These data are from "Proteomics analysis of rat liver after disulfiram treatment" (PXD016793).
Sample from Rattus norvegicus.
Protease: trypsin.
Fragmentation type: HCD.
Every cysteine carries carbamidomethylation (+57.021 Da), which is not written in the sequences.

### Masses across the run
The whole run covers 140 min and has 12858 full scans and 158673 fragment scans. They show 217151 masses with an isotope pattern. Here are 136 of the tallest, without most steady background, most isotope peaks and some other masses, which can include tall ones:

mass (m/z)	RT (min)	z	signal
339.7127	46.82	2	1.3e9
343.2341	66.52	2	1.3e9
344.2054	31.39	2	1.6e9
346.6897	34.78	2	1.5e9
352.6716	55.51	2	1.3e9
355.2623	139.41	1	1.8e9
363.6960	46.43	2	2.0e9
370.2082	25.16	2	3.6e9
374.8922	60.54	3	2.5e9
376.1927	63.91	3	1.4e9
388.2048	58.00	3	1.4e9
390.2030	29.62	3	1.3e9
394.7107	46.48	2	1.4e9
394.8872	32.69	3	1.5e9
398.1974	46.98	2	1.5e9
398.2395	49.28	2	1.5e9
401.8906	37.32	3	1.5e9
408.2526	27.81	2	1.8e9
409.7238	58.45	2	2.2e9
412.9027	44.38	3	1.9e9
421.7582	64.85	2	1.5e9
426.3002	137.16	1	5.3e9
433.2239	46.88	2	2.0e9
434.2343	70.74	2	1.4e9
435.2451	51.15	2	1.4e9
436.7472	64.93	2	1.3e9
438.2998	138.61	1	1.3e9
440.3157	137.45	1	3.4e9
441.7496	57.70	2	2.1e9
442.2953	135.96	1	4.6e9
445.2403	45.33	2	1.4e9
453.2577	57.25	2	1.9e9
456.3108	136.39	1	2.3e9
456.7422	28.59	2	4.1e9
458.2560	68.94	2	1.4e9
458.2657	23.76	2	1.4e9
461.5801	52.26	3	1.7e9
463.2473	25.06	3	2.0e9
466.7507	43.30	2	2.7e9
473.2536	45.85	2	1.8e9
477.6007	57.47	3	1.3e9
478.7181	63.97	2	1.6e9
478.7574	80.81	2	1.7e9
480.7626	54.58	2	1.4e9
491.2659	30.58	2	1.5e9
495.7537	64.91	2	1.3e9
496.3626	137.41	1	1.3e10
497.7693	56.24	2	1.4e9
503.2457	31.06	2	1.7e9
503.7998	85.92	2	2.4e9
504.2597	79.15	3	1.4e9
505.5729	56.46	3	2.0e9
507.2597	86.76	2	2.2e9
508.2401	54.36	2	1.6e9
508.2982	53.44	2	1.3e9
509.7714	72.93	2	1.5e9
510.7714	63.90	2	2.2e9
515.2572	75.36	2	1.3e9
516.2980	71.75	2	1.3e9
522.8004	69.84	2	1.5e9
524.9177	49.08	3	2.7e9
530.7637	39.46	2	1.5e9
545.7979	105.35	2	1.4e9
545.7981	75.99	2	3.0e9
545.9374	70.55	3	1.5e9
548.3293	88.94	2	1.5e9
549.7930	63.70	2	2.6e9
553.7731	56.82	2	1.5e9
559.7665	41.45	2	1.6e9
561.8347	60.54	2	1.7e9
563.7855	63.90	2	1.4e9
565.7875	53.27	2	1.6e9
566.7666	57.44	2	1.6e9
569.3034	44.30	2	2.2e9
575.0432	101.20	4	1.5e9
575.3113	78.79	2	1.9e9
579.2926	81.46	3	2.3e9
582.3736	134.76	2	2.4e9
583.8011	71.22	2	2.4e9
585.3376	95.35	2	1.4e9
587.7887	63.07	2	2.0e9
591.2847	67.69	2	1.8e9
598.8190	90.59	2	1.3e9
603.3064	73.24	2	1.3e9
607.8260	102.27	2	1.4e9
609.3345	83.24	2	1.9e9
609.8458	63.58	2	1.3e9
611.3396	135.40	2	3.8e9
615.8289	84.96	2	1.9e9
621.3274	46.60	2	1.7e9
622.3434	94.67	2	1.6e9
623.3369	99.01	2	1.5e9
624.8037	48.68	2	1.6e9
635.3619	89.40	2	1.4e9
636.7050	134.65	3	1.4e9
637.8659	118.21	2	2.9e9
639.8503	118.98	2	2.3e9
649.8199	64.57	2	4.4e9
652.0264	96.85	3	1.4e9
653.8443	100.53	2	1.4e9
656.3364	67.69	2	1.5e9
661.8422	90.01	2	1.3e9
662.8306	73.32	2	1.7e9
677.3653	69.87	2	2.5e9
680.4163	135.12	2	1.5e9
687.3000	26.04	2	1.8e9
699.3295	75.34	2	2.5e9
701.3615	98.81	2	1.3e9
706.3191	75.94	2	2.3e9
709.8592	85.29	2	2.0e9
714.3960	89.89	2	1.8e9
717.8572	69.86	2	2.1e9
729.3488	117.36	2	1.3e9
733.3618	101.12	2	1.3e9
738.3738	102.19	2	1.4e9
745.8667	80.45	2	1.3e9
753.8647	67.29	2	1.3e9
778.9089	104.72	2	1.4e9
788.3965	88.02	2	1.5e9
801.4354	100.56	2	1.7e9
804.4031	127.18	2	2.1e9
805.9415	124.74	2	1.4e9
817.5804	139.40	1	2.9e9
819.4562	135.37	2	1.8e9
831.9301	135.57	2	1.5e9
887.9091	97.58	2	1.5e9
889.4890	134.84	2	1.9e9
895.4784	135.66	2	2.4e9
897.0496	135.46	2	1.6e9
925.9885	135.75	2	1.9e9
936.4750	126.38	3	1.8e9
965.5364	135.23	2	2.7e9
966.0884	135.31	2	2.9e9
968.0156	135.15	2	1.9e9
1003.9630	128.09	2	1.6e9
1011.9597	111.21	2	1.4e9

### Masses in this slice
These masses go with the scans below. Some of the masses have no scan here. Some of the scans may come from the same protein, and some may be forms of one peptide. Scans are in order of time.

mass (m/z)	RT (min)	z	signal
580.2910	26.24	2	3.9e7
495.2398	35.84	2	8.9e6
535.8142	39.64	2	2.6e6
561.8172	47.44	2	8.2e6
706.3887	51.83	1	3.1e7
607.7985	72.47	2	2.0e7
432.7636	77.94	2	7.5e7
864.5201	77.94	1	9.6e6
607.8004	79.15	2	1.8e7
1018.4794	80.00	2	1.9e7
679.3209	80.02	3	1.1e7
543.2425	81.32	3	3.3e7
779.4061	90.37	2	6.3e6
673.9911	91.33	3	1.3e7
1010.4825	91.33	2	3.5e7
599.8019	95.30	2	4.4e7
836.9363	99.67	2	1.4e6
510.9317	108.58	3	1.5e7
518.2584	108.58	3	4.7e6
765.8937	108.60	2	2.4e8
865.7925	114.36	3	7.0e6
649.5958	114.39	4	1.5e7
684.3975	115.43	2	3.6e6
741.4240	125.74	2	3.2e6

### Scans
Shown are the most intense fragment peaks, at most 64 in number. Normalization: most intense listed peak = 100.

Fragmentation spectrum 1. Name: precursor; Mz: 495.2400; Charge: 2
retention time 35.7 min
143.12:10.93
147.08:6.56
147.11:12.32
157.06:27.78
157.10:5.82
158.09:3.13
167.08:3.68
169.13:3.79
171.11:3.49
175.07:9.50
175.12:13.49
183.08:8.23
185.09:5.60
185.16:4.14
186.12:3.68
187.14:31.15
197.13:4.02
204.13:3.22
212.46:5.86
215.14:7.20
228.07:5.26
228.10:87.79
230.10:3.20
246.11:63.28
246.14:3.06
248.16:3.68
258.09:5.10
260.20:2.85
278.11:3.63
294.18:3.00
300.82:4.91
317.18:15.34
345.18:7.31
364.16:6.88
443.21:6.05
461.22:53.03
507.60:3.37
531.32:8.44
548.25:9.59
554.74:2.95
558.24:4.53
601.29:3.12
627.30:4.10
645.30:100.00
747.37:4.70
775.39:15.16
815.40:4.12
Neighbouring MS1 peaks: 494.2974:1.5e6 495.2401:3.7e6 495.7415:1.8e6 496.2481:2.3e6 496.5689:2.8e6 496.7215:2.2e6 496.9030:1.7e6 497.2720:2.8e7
Candidate peptides: {"SSAVPSPCGK": 0.99}
Peaks accounted for: int. AV-CO (143.12); a2+ (147.08); y1+ (147.11); b2-H2O+ (157.06); int. PS-CO (157.10); int. PS-H2O (167.08); int. VP-CO (169.13); int. AV (171.11); b2+ (175.07); int. PS (185.09); y2-H2O+ (186.12); int. VP (197.13); y2+ (204.13); b3-H2O+ (228.10); int. PC-CO (230.10); b3+ (246.11); int. PC (258.09); a4+ (317.18); b4+ (345.18); y3+ (364.16); y9-NH3++ (443.21); y4+ (461.22); y5+ (548.25); y6-H2O+ (627.30); y6+ (645.30); y8+ (815.40)

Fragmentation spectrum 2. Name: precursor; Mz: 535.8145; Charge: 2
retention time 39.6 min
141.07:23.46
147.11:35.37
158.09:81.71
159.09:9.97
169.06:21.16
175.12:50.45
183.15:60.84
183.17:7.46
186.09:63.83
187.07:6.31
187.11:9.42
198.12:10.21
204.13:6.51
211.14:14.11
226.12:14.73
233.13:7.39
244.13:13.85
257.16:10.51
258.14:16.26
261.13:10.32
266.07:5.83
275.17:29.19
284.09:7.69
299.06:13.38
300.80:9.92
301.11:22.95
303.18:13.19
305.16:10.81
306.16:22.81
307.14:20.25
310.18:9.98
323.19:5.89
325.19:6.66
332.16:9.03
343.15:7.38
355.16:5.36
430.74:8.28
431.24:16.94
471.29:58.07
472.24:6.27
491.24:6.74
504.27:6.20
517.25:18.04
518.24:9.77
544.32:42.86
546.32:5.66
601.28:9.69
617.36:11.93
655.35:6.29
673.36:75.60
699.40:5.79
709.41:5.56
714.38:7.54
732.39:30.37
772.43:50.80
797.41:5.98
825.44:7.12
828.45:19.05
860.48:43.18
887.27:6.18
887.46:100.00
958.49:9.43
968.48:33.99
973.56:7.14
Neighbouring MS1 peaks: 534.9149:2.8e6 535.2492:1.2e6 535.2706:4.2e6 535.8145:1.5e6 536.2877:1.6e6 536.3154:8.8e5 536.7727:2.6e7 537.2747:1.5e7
Candidate peptides: {"PIKDAATGAVK": 0.99}
Peaks accounted for: y1+ (147.11); a2+ (183.15); b2+ (211.14); y9++ (430.74); y6+ (546.32); y7+ (617.36); y8-H2O+ (714.38); y8+ (732.39); b9+ (825.44); y9+ (860.48); y10+ (973.56)

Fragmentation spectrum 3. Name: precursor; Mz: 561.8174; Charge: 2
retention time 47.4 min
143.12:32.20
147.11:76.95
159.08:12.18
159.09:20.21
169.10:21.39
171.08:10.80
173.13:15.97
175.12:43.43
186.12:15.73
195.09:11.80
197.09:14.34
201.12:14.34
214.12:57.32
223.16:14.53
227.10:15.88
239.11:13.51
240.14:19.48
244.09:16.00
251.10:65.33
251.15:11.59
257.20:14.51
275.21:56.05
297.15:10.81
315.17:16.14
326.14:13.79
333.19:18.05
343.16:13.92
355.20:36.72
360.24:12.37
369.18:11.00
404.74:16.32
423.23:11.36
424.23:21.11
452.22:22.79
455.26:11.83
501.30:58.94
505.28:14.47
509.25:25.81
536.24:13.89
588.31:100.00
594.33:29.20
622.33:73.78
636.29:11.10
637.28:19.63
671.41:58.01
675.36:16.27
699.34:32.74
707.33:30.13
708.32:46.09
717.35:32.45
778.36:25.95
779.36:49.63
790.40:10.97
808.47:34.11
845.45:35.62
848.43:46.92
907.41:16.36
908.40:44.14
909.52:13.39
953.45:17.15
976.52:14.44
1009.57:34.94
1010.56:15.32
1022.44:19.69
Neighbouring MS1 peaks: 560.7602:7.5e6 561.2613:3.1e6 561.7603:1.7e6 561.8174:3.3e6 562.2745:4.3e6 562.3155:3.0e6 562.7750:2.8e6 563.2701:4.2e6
Candidate peptides: {"GGVTHGLPEKK": 0.99}
Peaks accounted for: y1+ (147.11); a3+ (186.12); b3+ (214.12); y2-H2O+ (257.20); y2+ (275.21); b4-H2O+ (297.15); b4+ (315.17); int. PEK (355.20); y7++ (404.74); a5+ (424.23); b5+ (452.22); y8++ (455.26); y4+ (501.30); b6+ (509.25); a7+ (594.33); b7+ (622.33); y6+ (671.41); y7+ (808.47); b9+ (848.43); y8+ (909.52); b10+ (976.52)

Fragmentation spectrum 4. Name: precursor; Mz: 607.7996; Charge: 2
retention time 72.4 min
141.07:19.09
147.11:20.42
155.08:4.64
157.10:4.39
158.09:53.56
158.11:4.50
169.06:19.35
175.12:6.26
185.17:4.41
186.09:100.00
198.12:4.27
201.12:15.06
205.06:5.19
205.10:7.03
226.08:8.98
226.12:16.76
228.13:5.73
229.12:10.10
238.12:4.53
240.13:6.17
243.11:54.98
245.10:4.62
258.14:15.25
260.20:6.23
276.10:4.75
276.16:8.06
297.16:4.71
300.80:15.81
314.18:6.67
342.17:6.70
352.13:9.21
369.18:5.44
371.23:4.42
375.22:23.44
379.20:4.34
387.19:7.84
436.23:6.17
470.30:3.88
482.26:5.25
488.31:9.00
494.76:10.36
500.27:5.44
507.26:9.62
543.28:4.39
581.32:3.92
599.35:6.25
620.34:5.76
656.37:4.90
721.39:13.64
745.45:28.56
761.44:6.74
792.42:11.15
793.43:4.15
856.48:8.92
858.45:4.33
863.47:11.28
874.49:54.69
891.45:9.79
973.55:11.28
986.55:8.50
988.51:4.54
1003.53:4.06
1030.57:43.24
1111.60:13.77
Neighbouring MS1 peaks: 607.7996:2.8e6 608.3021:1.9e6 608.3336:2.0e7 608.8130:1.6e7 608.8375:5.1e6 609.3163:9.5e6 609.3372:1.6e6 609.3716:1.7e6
Candidate peptides: {"FGM(+15.99)AATLAGTMK": 0.90}
Peaks accounted for: y1+ (147.11); b2+ (205.10); b3+ (352.13); y3+ (379.20); y4+ (436.23); y5+ (507.26); y6+ (620.34); y7+ (721.39); y8+ (792.42); y9+ (863.47); y11-CH4SO+ (1003.53)
Looks chimeric with: NAGVEGSLIVEK, charge 2, m/z 608.33; its peaks: b2+ (186.09); b3+ (243.11); y2+ (276.16); b4+ (342.17); y3+ (375.22); y4+ (488.31); y7+ (745.45); y8+ (874.49); y10+ (1030.57)

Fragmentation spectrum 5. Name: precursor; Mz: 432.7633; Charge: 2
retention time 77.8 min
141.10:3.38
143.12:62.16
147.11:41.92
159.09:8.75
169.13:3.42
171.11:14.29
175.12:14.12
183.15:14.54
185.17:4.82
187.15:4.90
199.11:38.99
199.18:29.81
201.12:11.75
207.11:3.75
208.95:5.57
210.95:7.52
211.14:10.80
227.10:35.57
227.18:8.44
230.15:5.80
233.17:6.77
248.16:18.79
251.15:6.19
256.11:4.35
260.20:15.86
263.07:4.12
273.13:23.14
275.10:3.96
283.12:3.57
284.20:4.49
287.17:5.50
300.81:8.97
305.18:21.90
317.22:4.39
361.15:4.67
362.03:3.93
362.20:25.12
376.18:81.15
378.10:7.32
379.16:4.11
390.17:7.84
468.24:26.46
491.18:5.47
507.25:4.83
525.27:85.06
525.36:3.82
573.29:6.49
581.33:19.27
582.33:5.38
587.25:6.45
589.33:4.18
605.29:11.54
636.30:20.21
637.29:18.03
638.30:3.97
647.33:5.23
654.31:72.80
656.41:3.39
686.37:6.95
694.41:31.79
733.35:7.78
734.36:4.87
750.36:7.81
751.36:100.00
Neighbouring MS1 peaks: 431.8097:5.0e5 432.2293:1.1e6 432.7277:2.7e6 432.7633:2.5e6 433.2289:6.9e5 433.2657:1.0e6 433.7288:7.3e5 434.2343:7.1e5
Candidate peptides: {"GILLYGTK": 0.90}
Peaks accounted for: a2+ (143.12); y1+ (147.11); b2+ (171.11); y2-H2O+ (230.15); y2+ (248.16); b3+ (284.20); y3-H2O+ (287.17); y3+ (305.18); y4+ (468.24); y5+ (581.33); y6+ (694.41)

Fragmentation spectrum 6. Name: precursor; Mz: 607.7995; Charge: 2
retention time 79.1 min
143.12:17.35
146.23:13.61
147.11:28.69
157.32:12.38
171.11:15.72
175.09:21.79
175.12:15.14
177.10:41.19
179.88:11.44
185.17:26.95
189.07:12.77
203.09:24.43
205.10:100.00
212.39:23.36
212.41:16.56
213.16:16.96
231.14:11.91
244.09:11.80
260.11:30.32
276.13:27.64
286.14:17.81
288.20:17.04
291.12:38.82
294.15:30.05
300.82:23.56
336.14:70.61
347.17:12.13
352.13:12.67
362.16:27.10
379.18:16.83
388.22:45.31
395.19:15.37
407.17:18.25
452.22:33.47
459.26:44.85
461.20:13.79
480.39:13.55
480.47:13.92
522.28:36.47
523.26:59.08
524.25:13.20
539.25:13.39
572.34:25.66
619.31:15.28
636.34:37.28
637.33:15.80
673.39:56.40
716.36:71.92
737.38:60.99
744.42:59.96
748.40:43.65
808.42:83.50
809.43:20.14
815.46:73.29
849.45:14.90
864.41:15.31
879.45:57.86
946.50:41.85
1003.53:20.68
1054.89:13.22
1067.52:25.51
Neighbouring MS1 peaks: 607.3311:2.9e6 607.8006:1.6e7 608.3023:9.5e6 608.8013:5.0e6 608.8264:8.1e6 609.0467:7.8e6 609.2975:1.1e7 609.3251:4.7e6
Candidate peptides: {"FGMAATLAGTM(+15.99)K": 0.99}
Peaks accounted for: y1+ (147.11); a2+ (177.10); b2+ (205.10); int. GMA (260.11); y2+ (294.15); b3+ (336.14); y4-CH4SO+ (388.22); y3+ (395.19); b4+ (407.17); y4+ (452.22); y5-CH4SO+ (459.26); y5+ (523.26); y6-CH4SO+ (572.34); y6-NH3+ (619.31); y6+ (636.34); y7-CH4SO+ (673.39); y7+ (737.38); y8-CH4SO+ (744.42); y8+ (808.42); y9-CH4SO+ (815.46); y9+ (879.45); y10-CH4SO+ (946.50); y11-CH4SO+ (1003.53); y11+ (1067.52)

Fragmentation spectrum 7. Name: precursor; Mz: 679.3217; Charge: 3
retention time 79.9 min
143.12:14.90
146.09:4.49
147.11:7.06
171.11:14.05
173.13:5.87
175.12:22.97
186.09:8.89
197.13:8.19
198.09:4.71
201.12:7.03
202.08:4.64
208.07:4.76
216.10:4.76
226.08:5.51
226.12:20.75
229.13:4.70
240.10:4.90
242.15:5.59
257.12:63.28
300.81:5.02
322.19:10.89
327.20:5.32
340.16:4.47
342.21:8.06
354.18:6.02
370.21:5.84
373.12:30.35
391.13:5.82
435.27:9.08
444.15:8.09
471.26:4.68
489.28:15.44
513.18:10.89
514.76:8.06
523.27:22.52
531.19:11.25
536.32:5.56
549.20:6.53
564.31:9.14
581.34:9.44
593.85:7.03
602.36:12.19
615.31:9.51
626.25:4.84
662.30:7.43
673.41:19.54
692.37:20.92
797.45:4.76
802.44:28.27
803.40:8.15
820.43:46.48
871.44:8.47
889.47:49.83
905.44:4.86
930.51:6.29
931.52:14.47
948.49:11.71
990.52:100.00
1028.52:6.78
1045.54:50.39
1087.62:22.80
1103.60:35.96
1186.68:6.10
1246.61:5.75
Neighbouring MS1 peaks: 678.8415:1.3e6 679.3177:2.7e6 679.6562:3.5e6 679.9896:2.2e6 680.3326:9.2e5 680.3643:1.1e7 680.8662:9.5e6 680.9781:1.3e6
Candidate peptides: {"ENM(+15.99)ASLQSNPQQQELFR": 0.99}
Peaks accounted for: y1+ (175.12); a2+ (216.10); b2-H2O+ (226.08); y2+ (322.19); int. PQQ (354.18); b3-H2O+ (373.12); b3+ (391.13); y3+ (435.27); b4-H2O+ (444.15); y8-NH3++ (514.76); y8++ (523.27); b5-H2O+ (531.19); b5+ (549.20); y4+ (564.31); y5+ (692.37); y6-NH3+ (803.40); y6+ (820.43); y7+ (948.49); y8-NH3+ (1028.52); y8+ (1045.54); y10+ (1246.61)

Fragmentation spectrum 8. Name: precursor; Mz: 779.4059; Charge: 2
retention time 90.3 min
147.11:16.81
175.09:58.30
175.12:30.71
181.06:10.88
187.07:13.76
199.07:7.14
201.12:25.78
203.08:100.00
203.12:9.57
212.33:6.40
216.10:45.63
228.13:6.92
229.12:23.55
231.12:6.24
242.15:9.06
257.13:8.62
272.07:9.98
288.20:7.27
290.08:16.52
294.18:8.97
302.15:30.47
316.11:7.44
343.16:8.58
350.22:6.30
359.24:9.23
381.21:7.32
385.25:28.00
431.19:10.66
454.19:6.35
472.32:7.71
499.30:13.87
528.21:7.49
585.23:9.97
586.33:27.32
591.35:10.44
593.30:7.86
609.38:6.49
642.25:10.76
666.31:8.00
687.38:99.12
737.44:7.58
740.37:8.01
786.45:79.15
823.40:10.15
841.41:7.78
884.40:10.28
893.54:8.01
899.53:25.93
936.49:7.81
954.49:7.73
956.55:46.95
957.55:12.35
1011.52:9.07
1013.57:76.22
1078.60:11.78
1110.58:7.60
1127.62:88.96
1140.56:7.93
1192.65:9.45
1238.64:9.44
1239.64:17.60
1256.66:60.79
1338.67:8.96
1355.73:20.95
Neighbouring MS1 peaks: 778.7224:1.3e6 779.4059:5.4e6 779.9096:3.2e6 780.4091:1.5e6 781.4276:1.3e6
Candidate peptides: {"AMVENGGLVTSNPLR": 0.99}
Peaks accounted for: a2+ (175.09); y1+ (175.12); int. VT (201.12); b2+ (203.08); int. MV-CO (203.12); int. GGL (228.13); int. VE (229.12); int. MV (231.12); y2+ (288.20); b3+ (302.15); int. VEN (343.16); y3+ (385.25); b4+ (431.19); y4+ (499.30); b5-NH3+ (528.21); b6-NH3+ (585.23); y5+ (586.33); b7-NH3+ (642.25); y6+ (687.38); y7+ (786.45); y8+ (899.53); y9+ (956.55); y10+ (1013.57); y11-NH3+ (1110.58); y11+ (1127.62); y12-H2O+ (1238.64); y12-NH3+ (1239.64); y12+ (1256.66); y13+ (1355.73)

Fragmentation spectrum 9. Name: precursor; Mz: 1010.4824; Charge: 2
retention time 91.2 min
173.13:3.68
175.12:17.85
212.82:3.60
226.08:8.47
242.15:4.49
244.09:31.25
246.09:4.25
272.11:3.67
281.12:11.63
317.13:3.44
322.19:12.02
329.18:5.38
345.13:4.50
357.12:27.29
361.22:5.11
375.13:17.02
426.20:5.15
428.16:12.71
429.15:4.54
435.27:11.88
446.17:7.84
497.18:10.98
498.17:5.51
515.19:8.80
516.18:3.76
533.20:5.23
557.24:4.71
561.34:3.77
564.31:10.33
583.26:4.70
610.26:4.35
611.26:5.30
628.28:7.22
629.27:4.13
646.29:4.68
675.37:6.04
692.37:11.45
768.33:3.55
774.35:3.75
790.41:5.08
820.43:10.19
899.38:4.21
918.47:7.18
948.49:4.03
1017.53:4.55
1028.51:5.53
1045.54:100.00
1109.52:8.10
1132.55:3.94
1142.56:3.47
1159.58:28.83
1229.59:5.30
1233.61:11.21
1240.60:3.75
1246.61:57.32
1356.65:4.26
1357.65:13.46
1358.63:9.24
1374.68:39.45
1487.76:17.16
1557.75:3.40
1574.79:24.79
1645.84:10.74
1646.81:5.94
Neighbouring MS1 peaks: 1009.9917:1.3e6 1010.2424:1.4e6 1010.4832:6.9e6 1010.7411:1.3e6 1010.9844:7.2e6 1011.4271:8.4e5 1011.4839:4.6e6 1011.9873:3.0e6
Compared with scan 7, the neutral mass is about 15.99 Da lighter. The peaks in common include scan 7's y2+, y3+, y4+, y5+, y6+, y7+, y8+ and y10+. Moved by the same mass: that scan's b3+ to 375.13, b5+ to 533.20.
Candidate peptides: {"ENMASLQSNPQQQELFR": 0.99}
Peaks accounted for: y1+ (175.12); b2-H2O+ (226.08); int. LQ (242.15); b2+ (244.09); int. NM (246.09); int. NMA (317.13); y2+ (322.19); int. SLQ (329.18); b3-H2O+ (357.12); b3+ (375.13); b4-H2O+ (428.16); y3+ (435.27); b4+ (446.17); b5-H2O+ (515.19); b5-NH3+ (516.18); b5+ (533.20); y4+ (564.31); b6-H2O+ (628.28); b6-NH3+ (629.27); b6+ (646.29); y5+ (692.37); b7+ (774.35); y6+ (820.43); y7+ (948.49); y8-NH3+ (1028.51); y8+ (1045.54); y9-NH3+ (1142.56); y9+ (1159.58); y10-NH3+ (1229.59); y10+ (1246.61); y11-H2O+ (1356.65); y11-NH3+ (1357.65); y11+ (1374.68); y12+ (1487.76); y13-NH3+ (1557.75); y13+ (1574.79); y14+ (1645.84)

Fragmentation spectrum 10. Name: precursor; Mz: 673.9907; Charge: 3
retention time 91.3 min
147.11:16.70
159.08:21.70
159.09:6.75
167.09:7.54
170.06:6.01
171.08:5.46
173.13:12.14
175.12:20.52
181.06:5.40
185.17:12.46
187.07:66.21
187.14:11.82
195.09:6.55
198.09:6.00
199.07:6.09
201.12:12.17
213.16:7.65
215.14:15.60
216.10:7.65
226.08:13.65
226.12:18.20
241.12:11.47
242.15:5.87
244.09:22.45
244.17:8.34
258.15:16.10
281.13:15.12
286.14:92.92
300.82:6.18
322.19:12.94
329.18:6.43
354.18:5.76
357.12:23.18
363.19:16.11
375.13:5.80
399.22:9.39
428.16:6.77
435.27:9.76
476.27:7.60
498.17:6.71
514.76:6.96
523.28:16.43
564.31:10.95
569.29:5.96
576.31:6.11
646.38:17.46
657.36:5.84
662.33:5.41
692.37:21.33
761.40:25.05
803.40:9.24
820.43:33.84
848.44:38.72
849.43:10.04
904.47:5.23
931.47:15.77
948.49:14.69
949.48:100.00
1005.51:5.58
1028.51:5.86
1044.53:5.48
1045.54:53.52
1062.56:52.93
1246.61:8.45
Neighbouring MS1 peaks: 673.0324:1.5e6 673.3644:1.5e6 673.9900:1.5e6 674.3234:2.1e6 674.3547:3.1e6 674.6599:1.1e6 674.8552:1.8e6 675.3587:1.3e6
The same neutral mass as scan 9, in a different charge state and at about the same time. Recurring here: scan 9's y2+, y3+, y4+, y5+, y6+, y7+, y8+ and y10+.
Candidate peptides: {"ENMASLQSNPQQQELFR": 0.99}
Peaks accounted for: y1+ (175.12); a2+ (216.10); b2-H2O+ (226.08); b2+ (244.09); y2+ (322.19); int. SLQ (329.18); int. PQQ (354.18); b3-H2O+ (357.12); b3+ (375.13); b4-H2O+ (428.16); y3+ (435.27); y8-NH3++ (514.76); y8++ (523.28); y4+ (564.31); y5+ (692.37); y6-NH3+ (803.40); y6+ (820.43); y7-NH3+ (931.47); y7+ (948.49); y8-NH3+ (1028.51); y8+ (1045.54); y10+ (1246.61)

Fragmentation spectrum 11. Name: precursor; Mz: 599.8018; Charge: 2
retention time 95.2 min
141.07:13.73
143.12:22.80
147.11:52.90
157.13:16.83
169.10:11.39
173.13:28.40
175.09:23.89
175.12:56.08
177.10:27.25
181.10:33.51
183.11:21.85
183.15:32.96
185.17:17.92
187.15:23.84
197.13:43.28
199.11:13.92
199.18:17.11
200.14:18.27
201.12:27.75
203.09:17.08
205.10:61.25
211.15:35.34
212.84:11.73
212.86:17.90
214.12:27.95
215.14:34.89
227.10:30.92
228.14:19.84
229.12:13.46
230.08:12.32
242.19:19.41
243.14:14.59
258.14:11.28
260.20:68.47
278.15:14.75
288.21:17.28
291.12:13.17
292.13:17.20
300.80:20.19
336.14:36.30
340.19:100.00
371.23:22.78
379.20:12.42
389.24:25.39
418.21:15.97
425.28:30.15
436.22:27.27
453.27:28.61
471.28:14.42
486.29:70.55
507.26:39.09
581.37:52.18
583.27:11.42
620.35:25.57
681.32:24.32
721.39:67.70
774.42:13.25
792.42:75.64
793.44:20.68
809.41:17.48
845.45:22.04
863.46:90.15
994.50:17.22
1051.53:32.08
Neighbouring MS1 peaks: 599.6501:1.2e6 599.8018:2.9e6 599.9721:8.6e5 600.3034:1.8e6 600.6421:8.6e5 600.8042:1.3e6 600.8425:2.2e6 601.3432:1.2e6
Relative to scan 6, the neutral mass is about 16.00 Da lighter. The peaks in common include scan 6's b2+, b3+ and y1+. Shifted by that mass: scan 6's y2+ to 278.15, y3+ to 379.20, y4+ to 436.22, y5+ to 507.26, y6+ to 620.35.
Candidate peptides: {"FGMAATLAGTMK": 0.99}
Peaks accounted for: y1+ (147.11); a2+ (177.10); b2+ (205.10); y2+ (278.15); b3+ (336.14); y3+ (379.20); y4-H2O+ (418.21); y4+ (436.22); y5+ (507.26); y6+ (620.35); y7+ (721.39); y8-H2O+ (774.42); y8+ (792.42); y9-H2O+ (845.45); y9+ (863.46); y10+ (994.50); y11+ (1051.53)

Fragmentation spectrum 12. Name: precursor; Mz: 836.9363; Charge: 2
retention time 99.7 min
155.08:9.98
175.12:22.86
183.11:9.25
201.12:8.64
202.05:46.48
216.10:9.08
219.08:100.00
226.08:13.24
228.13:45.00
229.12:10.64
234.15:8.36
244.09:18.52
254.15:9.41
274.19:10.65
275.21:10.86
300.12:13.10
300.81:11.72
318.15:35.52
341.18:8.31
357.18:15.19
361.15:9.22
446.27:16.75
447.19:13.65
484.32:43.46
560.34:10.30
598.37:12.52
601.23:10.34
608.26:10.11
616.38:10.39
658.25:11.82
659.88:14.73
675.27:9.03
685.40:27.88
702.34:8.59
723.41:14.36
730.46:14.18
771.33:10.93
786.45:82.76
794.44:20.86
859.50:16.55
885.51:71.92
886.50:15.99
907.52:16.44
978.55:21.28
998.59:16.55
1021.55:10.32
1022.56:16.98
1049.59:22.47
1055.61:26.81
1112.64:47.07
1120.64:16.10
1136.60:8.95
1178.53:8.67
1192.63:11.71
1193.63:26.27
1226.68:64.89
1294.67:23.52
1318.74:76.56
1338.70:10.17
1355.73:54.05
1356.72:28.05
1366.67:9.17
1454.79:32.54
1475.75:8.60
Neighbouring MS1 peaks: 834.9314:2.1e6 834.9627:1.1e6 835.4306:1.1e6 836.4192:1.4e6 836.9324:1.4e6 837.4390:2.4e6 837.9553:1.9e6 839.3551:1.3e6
Candidate peptides: {"AM(+15.99)VENGGLVTSNPLRV": 0.99}
Peaks accounted for: b2-CH4SO+ (155.08); int. VT-H2O (183.11); int. VT (201.12); int. EN-CO (216.10); b2+ (219.08); int. EN-H2O (226.08); int. GGL (228.13); int. VE (229.12); int. EN (244.09); b3-CH4SO+ (254.15); y2+ (274.19); b3+ (318.15); b4+ (447.19); y4+ (484.32); y5+ (598.37); b6-NH3+ (601.23); b7-NH3+ (658.25); b7+ (675.27); y6+ (685.40); b8-NH3+ (771.33); y7+ (786.45); y8+ (885.51); y9+ (998.59); y10+ (1055.61); y11+ (1112.64); y12+ (1226.68); y13-NH3+ (1338.70); y13+ (1355.73); y14+ (1454.79)

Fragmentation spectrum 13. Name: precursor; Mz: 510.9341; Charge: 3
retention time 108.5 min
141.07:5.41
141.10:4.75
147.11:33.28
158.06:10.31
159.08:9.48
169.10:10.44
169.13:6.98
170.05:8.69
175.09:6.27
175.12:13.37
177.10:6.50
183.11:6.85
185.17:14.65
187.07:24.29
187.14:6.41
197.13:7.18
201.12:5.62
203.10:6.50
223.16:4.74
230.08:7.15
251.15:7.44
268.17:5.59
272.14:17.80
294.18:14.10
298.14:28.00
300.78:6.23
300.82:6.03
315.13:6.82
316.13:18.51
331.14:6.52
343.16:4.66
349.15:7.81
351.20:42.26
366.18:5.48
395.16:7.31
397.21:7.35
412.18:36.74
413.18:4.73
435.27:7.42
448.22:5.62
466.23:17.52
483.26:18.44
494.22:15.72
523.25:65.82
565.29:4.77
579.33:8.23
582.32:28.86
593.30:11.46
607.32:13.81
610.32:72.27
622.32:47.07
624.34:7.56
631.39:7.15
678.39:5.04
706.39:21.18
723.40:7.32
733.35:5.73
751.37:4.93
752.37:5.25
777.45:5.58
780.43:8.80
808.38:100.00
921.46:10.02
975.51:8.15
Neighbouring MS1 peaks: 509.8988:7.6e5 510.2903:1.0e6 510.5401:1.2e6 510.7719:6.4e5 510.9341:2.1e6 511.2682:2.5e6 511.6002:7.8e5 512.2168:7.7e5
Candidate peptides: {"VPAENVLGEVGDGFK": 0.99}
Peaks accounted for: int. PA-CO (141.10); y1+ (147.11); int. GE-CO (159.08); int. PA (169.10); a2+ (169.13); int. GE (187.07); b2+ (197.13); int. GDG (230.08); b3+ (268.17); y2+ (294.18); int. PAE (298.14); int. AEN (315.13); int. ENV (343.16); y3+ (351.20); b4+ (397.21); int. PAEN (412.18); y4-H2O+ (448.22); y4+ (466.23); b5-NH3+ (494.22); y5+ (523.25); a6+ (582.32); b6-NH3+ (593.30); b6+ (610.32); y6+ (622.32); int. PAENVL (624.34); b7+ (723.40); y7-H2O+ (733.35); y7+ (751.37); b8+ (780.43); y8+ (808.38); y9+ (921.46)

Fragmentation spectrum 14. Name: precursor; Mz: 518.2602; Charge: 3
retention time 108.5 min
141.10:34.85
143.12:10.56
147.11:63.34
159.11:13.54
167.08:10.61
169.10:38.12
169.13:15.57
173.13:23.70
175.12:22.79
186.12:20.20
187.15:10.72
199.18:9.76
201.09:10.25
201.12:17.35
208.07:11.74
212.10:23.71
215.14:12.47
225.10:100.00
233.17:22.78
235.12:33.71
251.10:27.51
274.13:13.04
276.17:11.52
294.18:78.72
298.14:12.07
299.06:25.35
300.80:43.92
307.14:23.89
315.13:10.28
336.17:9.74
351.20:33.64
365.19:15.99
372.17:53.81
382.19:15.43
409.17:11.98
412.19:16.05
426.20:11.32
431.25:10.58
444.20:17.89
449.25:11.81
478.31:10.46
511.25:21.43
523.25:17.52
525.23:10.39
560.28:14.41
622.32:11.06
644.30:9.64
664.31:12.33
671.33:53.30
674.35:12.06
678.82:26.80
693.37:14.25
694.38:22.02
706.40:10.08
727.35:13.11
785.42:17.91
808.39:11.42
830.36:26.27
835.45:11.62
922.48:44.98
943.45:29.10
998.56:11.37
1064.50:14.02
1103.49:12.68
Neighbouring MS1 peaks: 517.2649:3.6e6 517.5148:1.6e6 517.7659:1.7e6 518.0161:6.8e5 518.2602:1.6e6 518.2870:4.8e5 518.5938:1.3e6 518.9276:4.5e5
Compared with scan 13, the neutral mass is about 21.98 Da heavier. Shared peaks include that scan's y1+, y2+, y3+, y5+ and y6+. Moved by the same mass: scan 13's y8+ to 830.36, y9+ to 943.45.
Candidate peptides: {"VPAENVLGEVGDGFK plus a sodium ion in place of a proton (+21.982 Da), site not determined": 0.90}
Peaks accounted for: y1+ (147.11); a2+ (169.13); y2-H2O+ (276.17); y2+ (294.18); int. PAE (298.14); int. AEN (315.13); y3+ (351.20); int. PAEN (412.19); b5+ (511.25); y5+ (523.25); y6+ (622.32); y13++ (678.82); y14++ (727.35); y8+ (830.36); y9+ (943.45)

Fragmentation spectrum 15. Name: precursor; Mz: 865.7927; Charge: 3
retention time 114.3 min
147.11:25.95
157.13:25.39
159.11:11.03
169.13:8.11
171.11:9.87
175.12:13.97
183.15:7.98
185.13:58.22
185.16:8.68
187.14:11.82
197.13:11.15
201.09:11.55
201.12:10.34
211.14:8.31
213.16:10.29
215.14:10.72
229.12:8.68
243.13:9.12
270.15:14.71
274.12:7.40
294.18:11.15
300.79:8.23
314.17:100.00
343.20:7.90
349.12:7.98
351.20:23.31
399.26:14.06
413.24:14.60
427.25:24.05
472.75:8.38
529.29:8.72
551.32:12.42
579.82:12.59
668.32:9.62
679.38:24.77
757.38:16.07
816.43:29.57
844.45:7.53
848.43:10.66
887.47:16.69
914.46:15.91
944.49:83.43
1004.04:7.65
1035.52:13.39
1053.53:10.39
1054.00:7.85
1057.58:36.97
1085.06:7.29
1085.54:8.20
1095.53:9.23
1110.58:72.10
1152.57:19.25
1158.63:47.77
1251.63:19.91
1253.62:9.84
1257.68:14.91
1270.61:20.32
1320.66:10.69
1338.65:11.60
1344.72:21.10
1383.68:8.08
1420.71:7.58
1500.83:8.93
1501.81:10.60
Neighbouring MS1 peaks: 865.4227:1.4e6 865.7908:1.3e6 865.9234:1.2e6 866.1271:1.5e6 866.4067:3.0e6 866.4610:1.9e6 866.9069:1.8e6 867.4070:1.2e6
Candidate peptides: {"LAEIVGM(+15.99)HDLGVSVTLGAHQSIGFK": 0.99}
Peaks accounted for: y1+ (147.11); a2+ (157.13); int. LG (171.11); b2+ (185.13); int. IV-CO (185.16); int. TL-CO (187.14); int. TL-H2O (197.13); int. AE (201.09); int. VT (201.12); int. IV (213.16); int. TL (215.14); int. DL (229.12); int. EI (243.13); y2+ (294.18); b3+ (314.17); int. GVSV (343.20); y3+ (351.20); a4+ (399.26); int. AEIV (413.24); b4+ (427.25); y9++ (472.75); y10++ (529.29); y5+ (551.32); y11++ (579.82); y6+ (679.38); y7+ (816.43); y8+ (887.47); y9+ (944.49); y20++ (1035.52); y10+ (1057.58); y21++ (1085.06); b10+ (1095.53); b11+ (1152.57); y11+ (1158.63); b12+ (1251.63); y12+ (1257.68); b13-H2O+ (1320.66); b13+ (1338.65); y13+ (1344.72); y15+ (1500.83)

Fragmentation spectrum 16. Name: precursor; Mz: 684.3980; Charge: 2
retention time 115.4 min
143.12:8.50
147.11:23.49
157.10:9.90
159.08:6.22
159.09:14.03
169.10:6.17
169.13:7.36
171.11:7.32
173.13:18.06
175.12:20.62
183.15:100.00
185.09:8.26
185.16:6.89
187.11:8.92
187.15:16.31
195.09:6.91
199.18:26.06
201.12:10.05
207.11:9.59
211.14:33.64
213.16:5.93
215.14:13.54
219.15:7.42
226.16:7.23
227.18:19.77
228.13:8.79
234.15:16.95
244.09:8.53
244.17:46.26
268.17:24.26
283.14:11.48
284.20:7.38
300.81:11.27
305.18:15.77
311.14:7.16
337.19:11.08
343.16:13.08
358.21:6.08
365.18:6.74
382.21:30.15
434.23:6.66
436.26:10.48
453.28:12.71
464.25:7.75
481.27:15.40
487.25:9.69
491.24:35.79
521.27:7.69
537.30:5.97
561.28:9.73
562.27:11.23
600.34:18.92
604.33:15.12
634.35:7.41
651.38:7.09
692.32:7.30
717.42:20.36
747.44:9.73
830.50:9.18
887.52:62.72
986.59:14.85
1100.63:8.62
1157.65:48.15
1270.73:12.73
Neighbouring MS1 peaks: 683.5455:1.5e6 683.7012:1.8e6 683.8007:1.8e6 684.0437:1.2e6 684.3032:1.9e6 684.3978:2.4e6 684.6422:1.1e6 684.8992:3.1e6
Candidate peptides: {"PLGNVGLLIGEASK": 0.99}
Peaks accounted for: int. LG-CO (143.12); y1+ (147.11); int. VG (157.10); int. AS (159.08); int. LG (171.11); a2+ (183.15); int. LL-CO (199.18); b2+ (211.14); int. LL (227.18); y2+ (234.15); b3+ (268.17); int. GLL (284.20); y3+ (305.18); b4-NH3+ (365.18); b4+ (382.21); y4+ (434.23); a5+ (453.28); b5-NH3+ (464.25); b5+ (481.27); y5+ (491.24); b6-NH3+ (521.27); y6+ (604.33); b7-NH3+ (634.35); b7+ (651.38); y7+ (717.42); b8-NH3+ (747.44); y8+ (830.50); y9+ (887.52); y10+ (986.59); y11+ (1100.63); y12+ (1157.65); y13+ (1270.73)

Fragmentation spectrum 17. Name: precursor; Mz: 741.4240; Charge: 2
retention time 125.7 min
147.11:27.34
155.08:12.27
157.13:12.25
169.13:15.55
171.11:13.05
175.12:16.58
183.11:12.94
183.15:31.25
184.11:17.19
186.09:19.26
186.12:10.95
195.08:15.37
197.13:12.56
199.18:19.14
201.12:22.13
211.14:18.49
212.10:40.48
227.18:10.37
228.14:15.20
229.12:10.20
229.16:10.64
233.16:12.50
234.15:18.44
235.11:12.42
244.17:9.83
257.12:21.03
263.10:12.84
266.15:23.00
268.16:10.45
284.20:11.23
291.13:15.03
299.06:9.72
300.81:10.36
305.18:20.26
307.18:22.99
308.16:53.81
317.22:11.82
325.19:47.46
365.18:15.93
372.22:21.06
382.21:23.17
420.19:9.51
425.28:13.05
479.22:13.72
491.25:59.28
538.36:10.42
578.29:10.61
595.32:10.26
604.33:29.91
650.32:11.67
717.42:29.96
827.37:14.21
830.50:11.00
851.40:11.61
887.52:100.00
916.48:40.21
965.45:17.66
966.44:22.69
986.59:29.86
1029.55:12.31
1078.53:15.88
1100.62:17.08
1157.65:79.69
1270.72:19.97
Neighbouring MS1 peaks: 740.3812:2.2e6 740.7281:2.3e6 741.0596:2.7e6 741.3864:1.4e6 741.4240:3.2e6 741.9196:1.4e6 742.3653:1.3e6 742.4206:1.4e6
Compared with scan 16, the neutral mass is about 114.05 Da heavier. Recurring here: that scan's y6+, y7+, y8+, y9+, y10+, y11+, y12+ and y13+. Moved by the same mass: scan 16's b2+ to 325.19 (b3+ here), b3+ to 382.21 (b4+ here), b5+ to 595.32 (b6+ here).
Candidate peptides: {"NPLGNVGLLIGEASK": 0.99}
Peaks accounted for: y1+ (147.11); int. LG (171.11); int. PL-CO (183.15); a2+ (184.11); b2-NH3+ (195.08); int. LL-CO (199.18); int. PL (211.14); b2+ (212.10); int. LL (227.18); y2+ (234.15); int. PLG (268.16); int. GLL (284.20); y3+ (305.18); b3-H2O+ (307.18); b3-NH3+ (308.16); b3+ (325.19); b4-NH3+ (365.18); b4+ (382.21); b5-NH3+ (479.22); y5+ (491.25); b6-NH3+ (578.29); b6+ (595.32); y6+ (604.33); y7+ (717.42); y8+ (830.50); y9+ (887.52); y10+ (986.59); y11+ (1100.62); y12+ (1157.65); y13+ (1270.72)

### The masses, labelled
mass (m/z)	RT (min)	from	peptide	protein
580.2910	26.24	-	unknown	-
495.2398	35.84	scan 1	SSAVPSPCGK	Acadvl
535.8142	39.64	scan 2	PIKDAATGAVK	Acadvl
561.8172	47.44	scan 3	GGVTHGLPEKK	Acadvl
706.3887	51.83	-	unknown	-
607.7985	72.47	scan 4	FGM(+15.99)AATLAGTMK	Acadvl
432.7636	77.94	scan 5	GILLYGTK	Acadvl
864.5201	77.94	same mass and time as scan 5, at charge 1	GILLYGTK	Acadvl
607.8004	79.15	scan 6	FGMAATLAGTM(+15.99)K	Acadvl
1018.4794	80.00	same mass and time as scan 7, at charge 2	ENM(+15.99)ASLQSNPQQQELFR	Acadvl
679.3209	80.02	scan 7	ENM(+15.99)ASLQSNPQQQELFR	Acadvl
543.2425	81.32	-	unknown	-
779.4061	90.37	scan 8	AMVENGGLVTSNPLR	Acadvl
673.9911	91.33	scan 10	ENMASLQSNPQQQELFR	Acadvl
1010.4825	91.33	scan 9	ENMASLQSNPQQQELFR	Acadvl
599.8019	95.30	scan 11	FGMAATLAGTMK	Acadvl
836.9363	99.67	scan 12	AM(+15.99)VENGGLVTSNPLRV	Acadvl
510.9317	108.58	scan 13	VPAENVLGEVGDGFK	Acadvl
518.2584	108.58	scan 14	VPAENVLGEVGDGFK, carrying a sodium ion in place of a proton (+21.982 Da) at an undetermined site	Acadvl
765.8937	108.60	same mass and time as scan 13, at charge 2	VPAENVLGEVGDGFK	Acadvl
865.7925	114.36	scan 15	LAEIVGM(+15.99)HDLGVSVTLGAHQSIGFK	Acadvl
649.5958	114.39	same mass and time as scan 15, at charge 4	LAEIVGM(+15.99)HDLGVSVTLGAHQSIGFK	Acadvl
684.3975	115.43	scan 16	PLGNVGLLIGEASK	Acadvl
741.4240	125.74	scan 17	NPLGNVGLLIGEASK	Acadvl

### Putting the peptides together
- Scans 1, 2, 3, 4, 5, 6, 7, 8, 9, 10, 11, 12, 13, 14, 15, 16 and 17: 12 peptides of Very long-chain specific acyl-CoA dehydrogenase, mitochondrial (Acadvl, P45953). These scans cover residues 163-195, 230-239, 266-276, 289-299, 317-331, 342-353, 493-507, 616-632 and 640-655 of its 655 residues.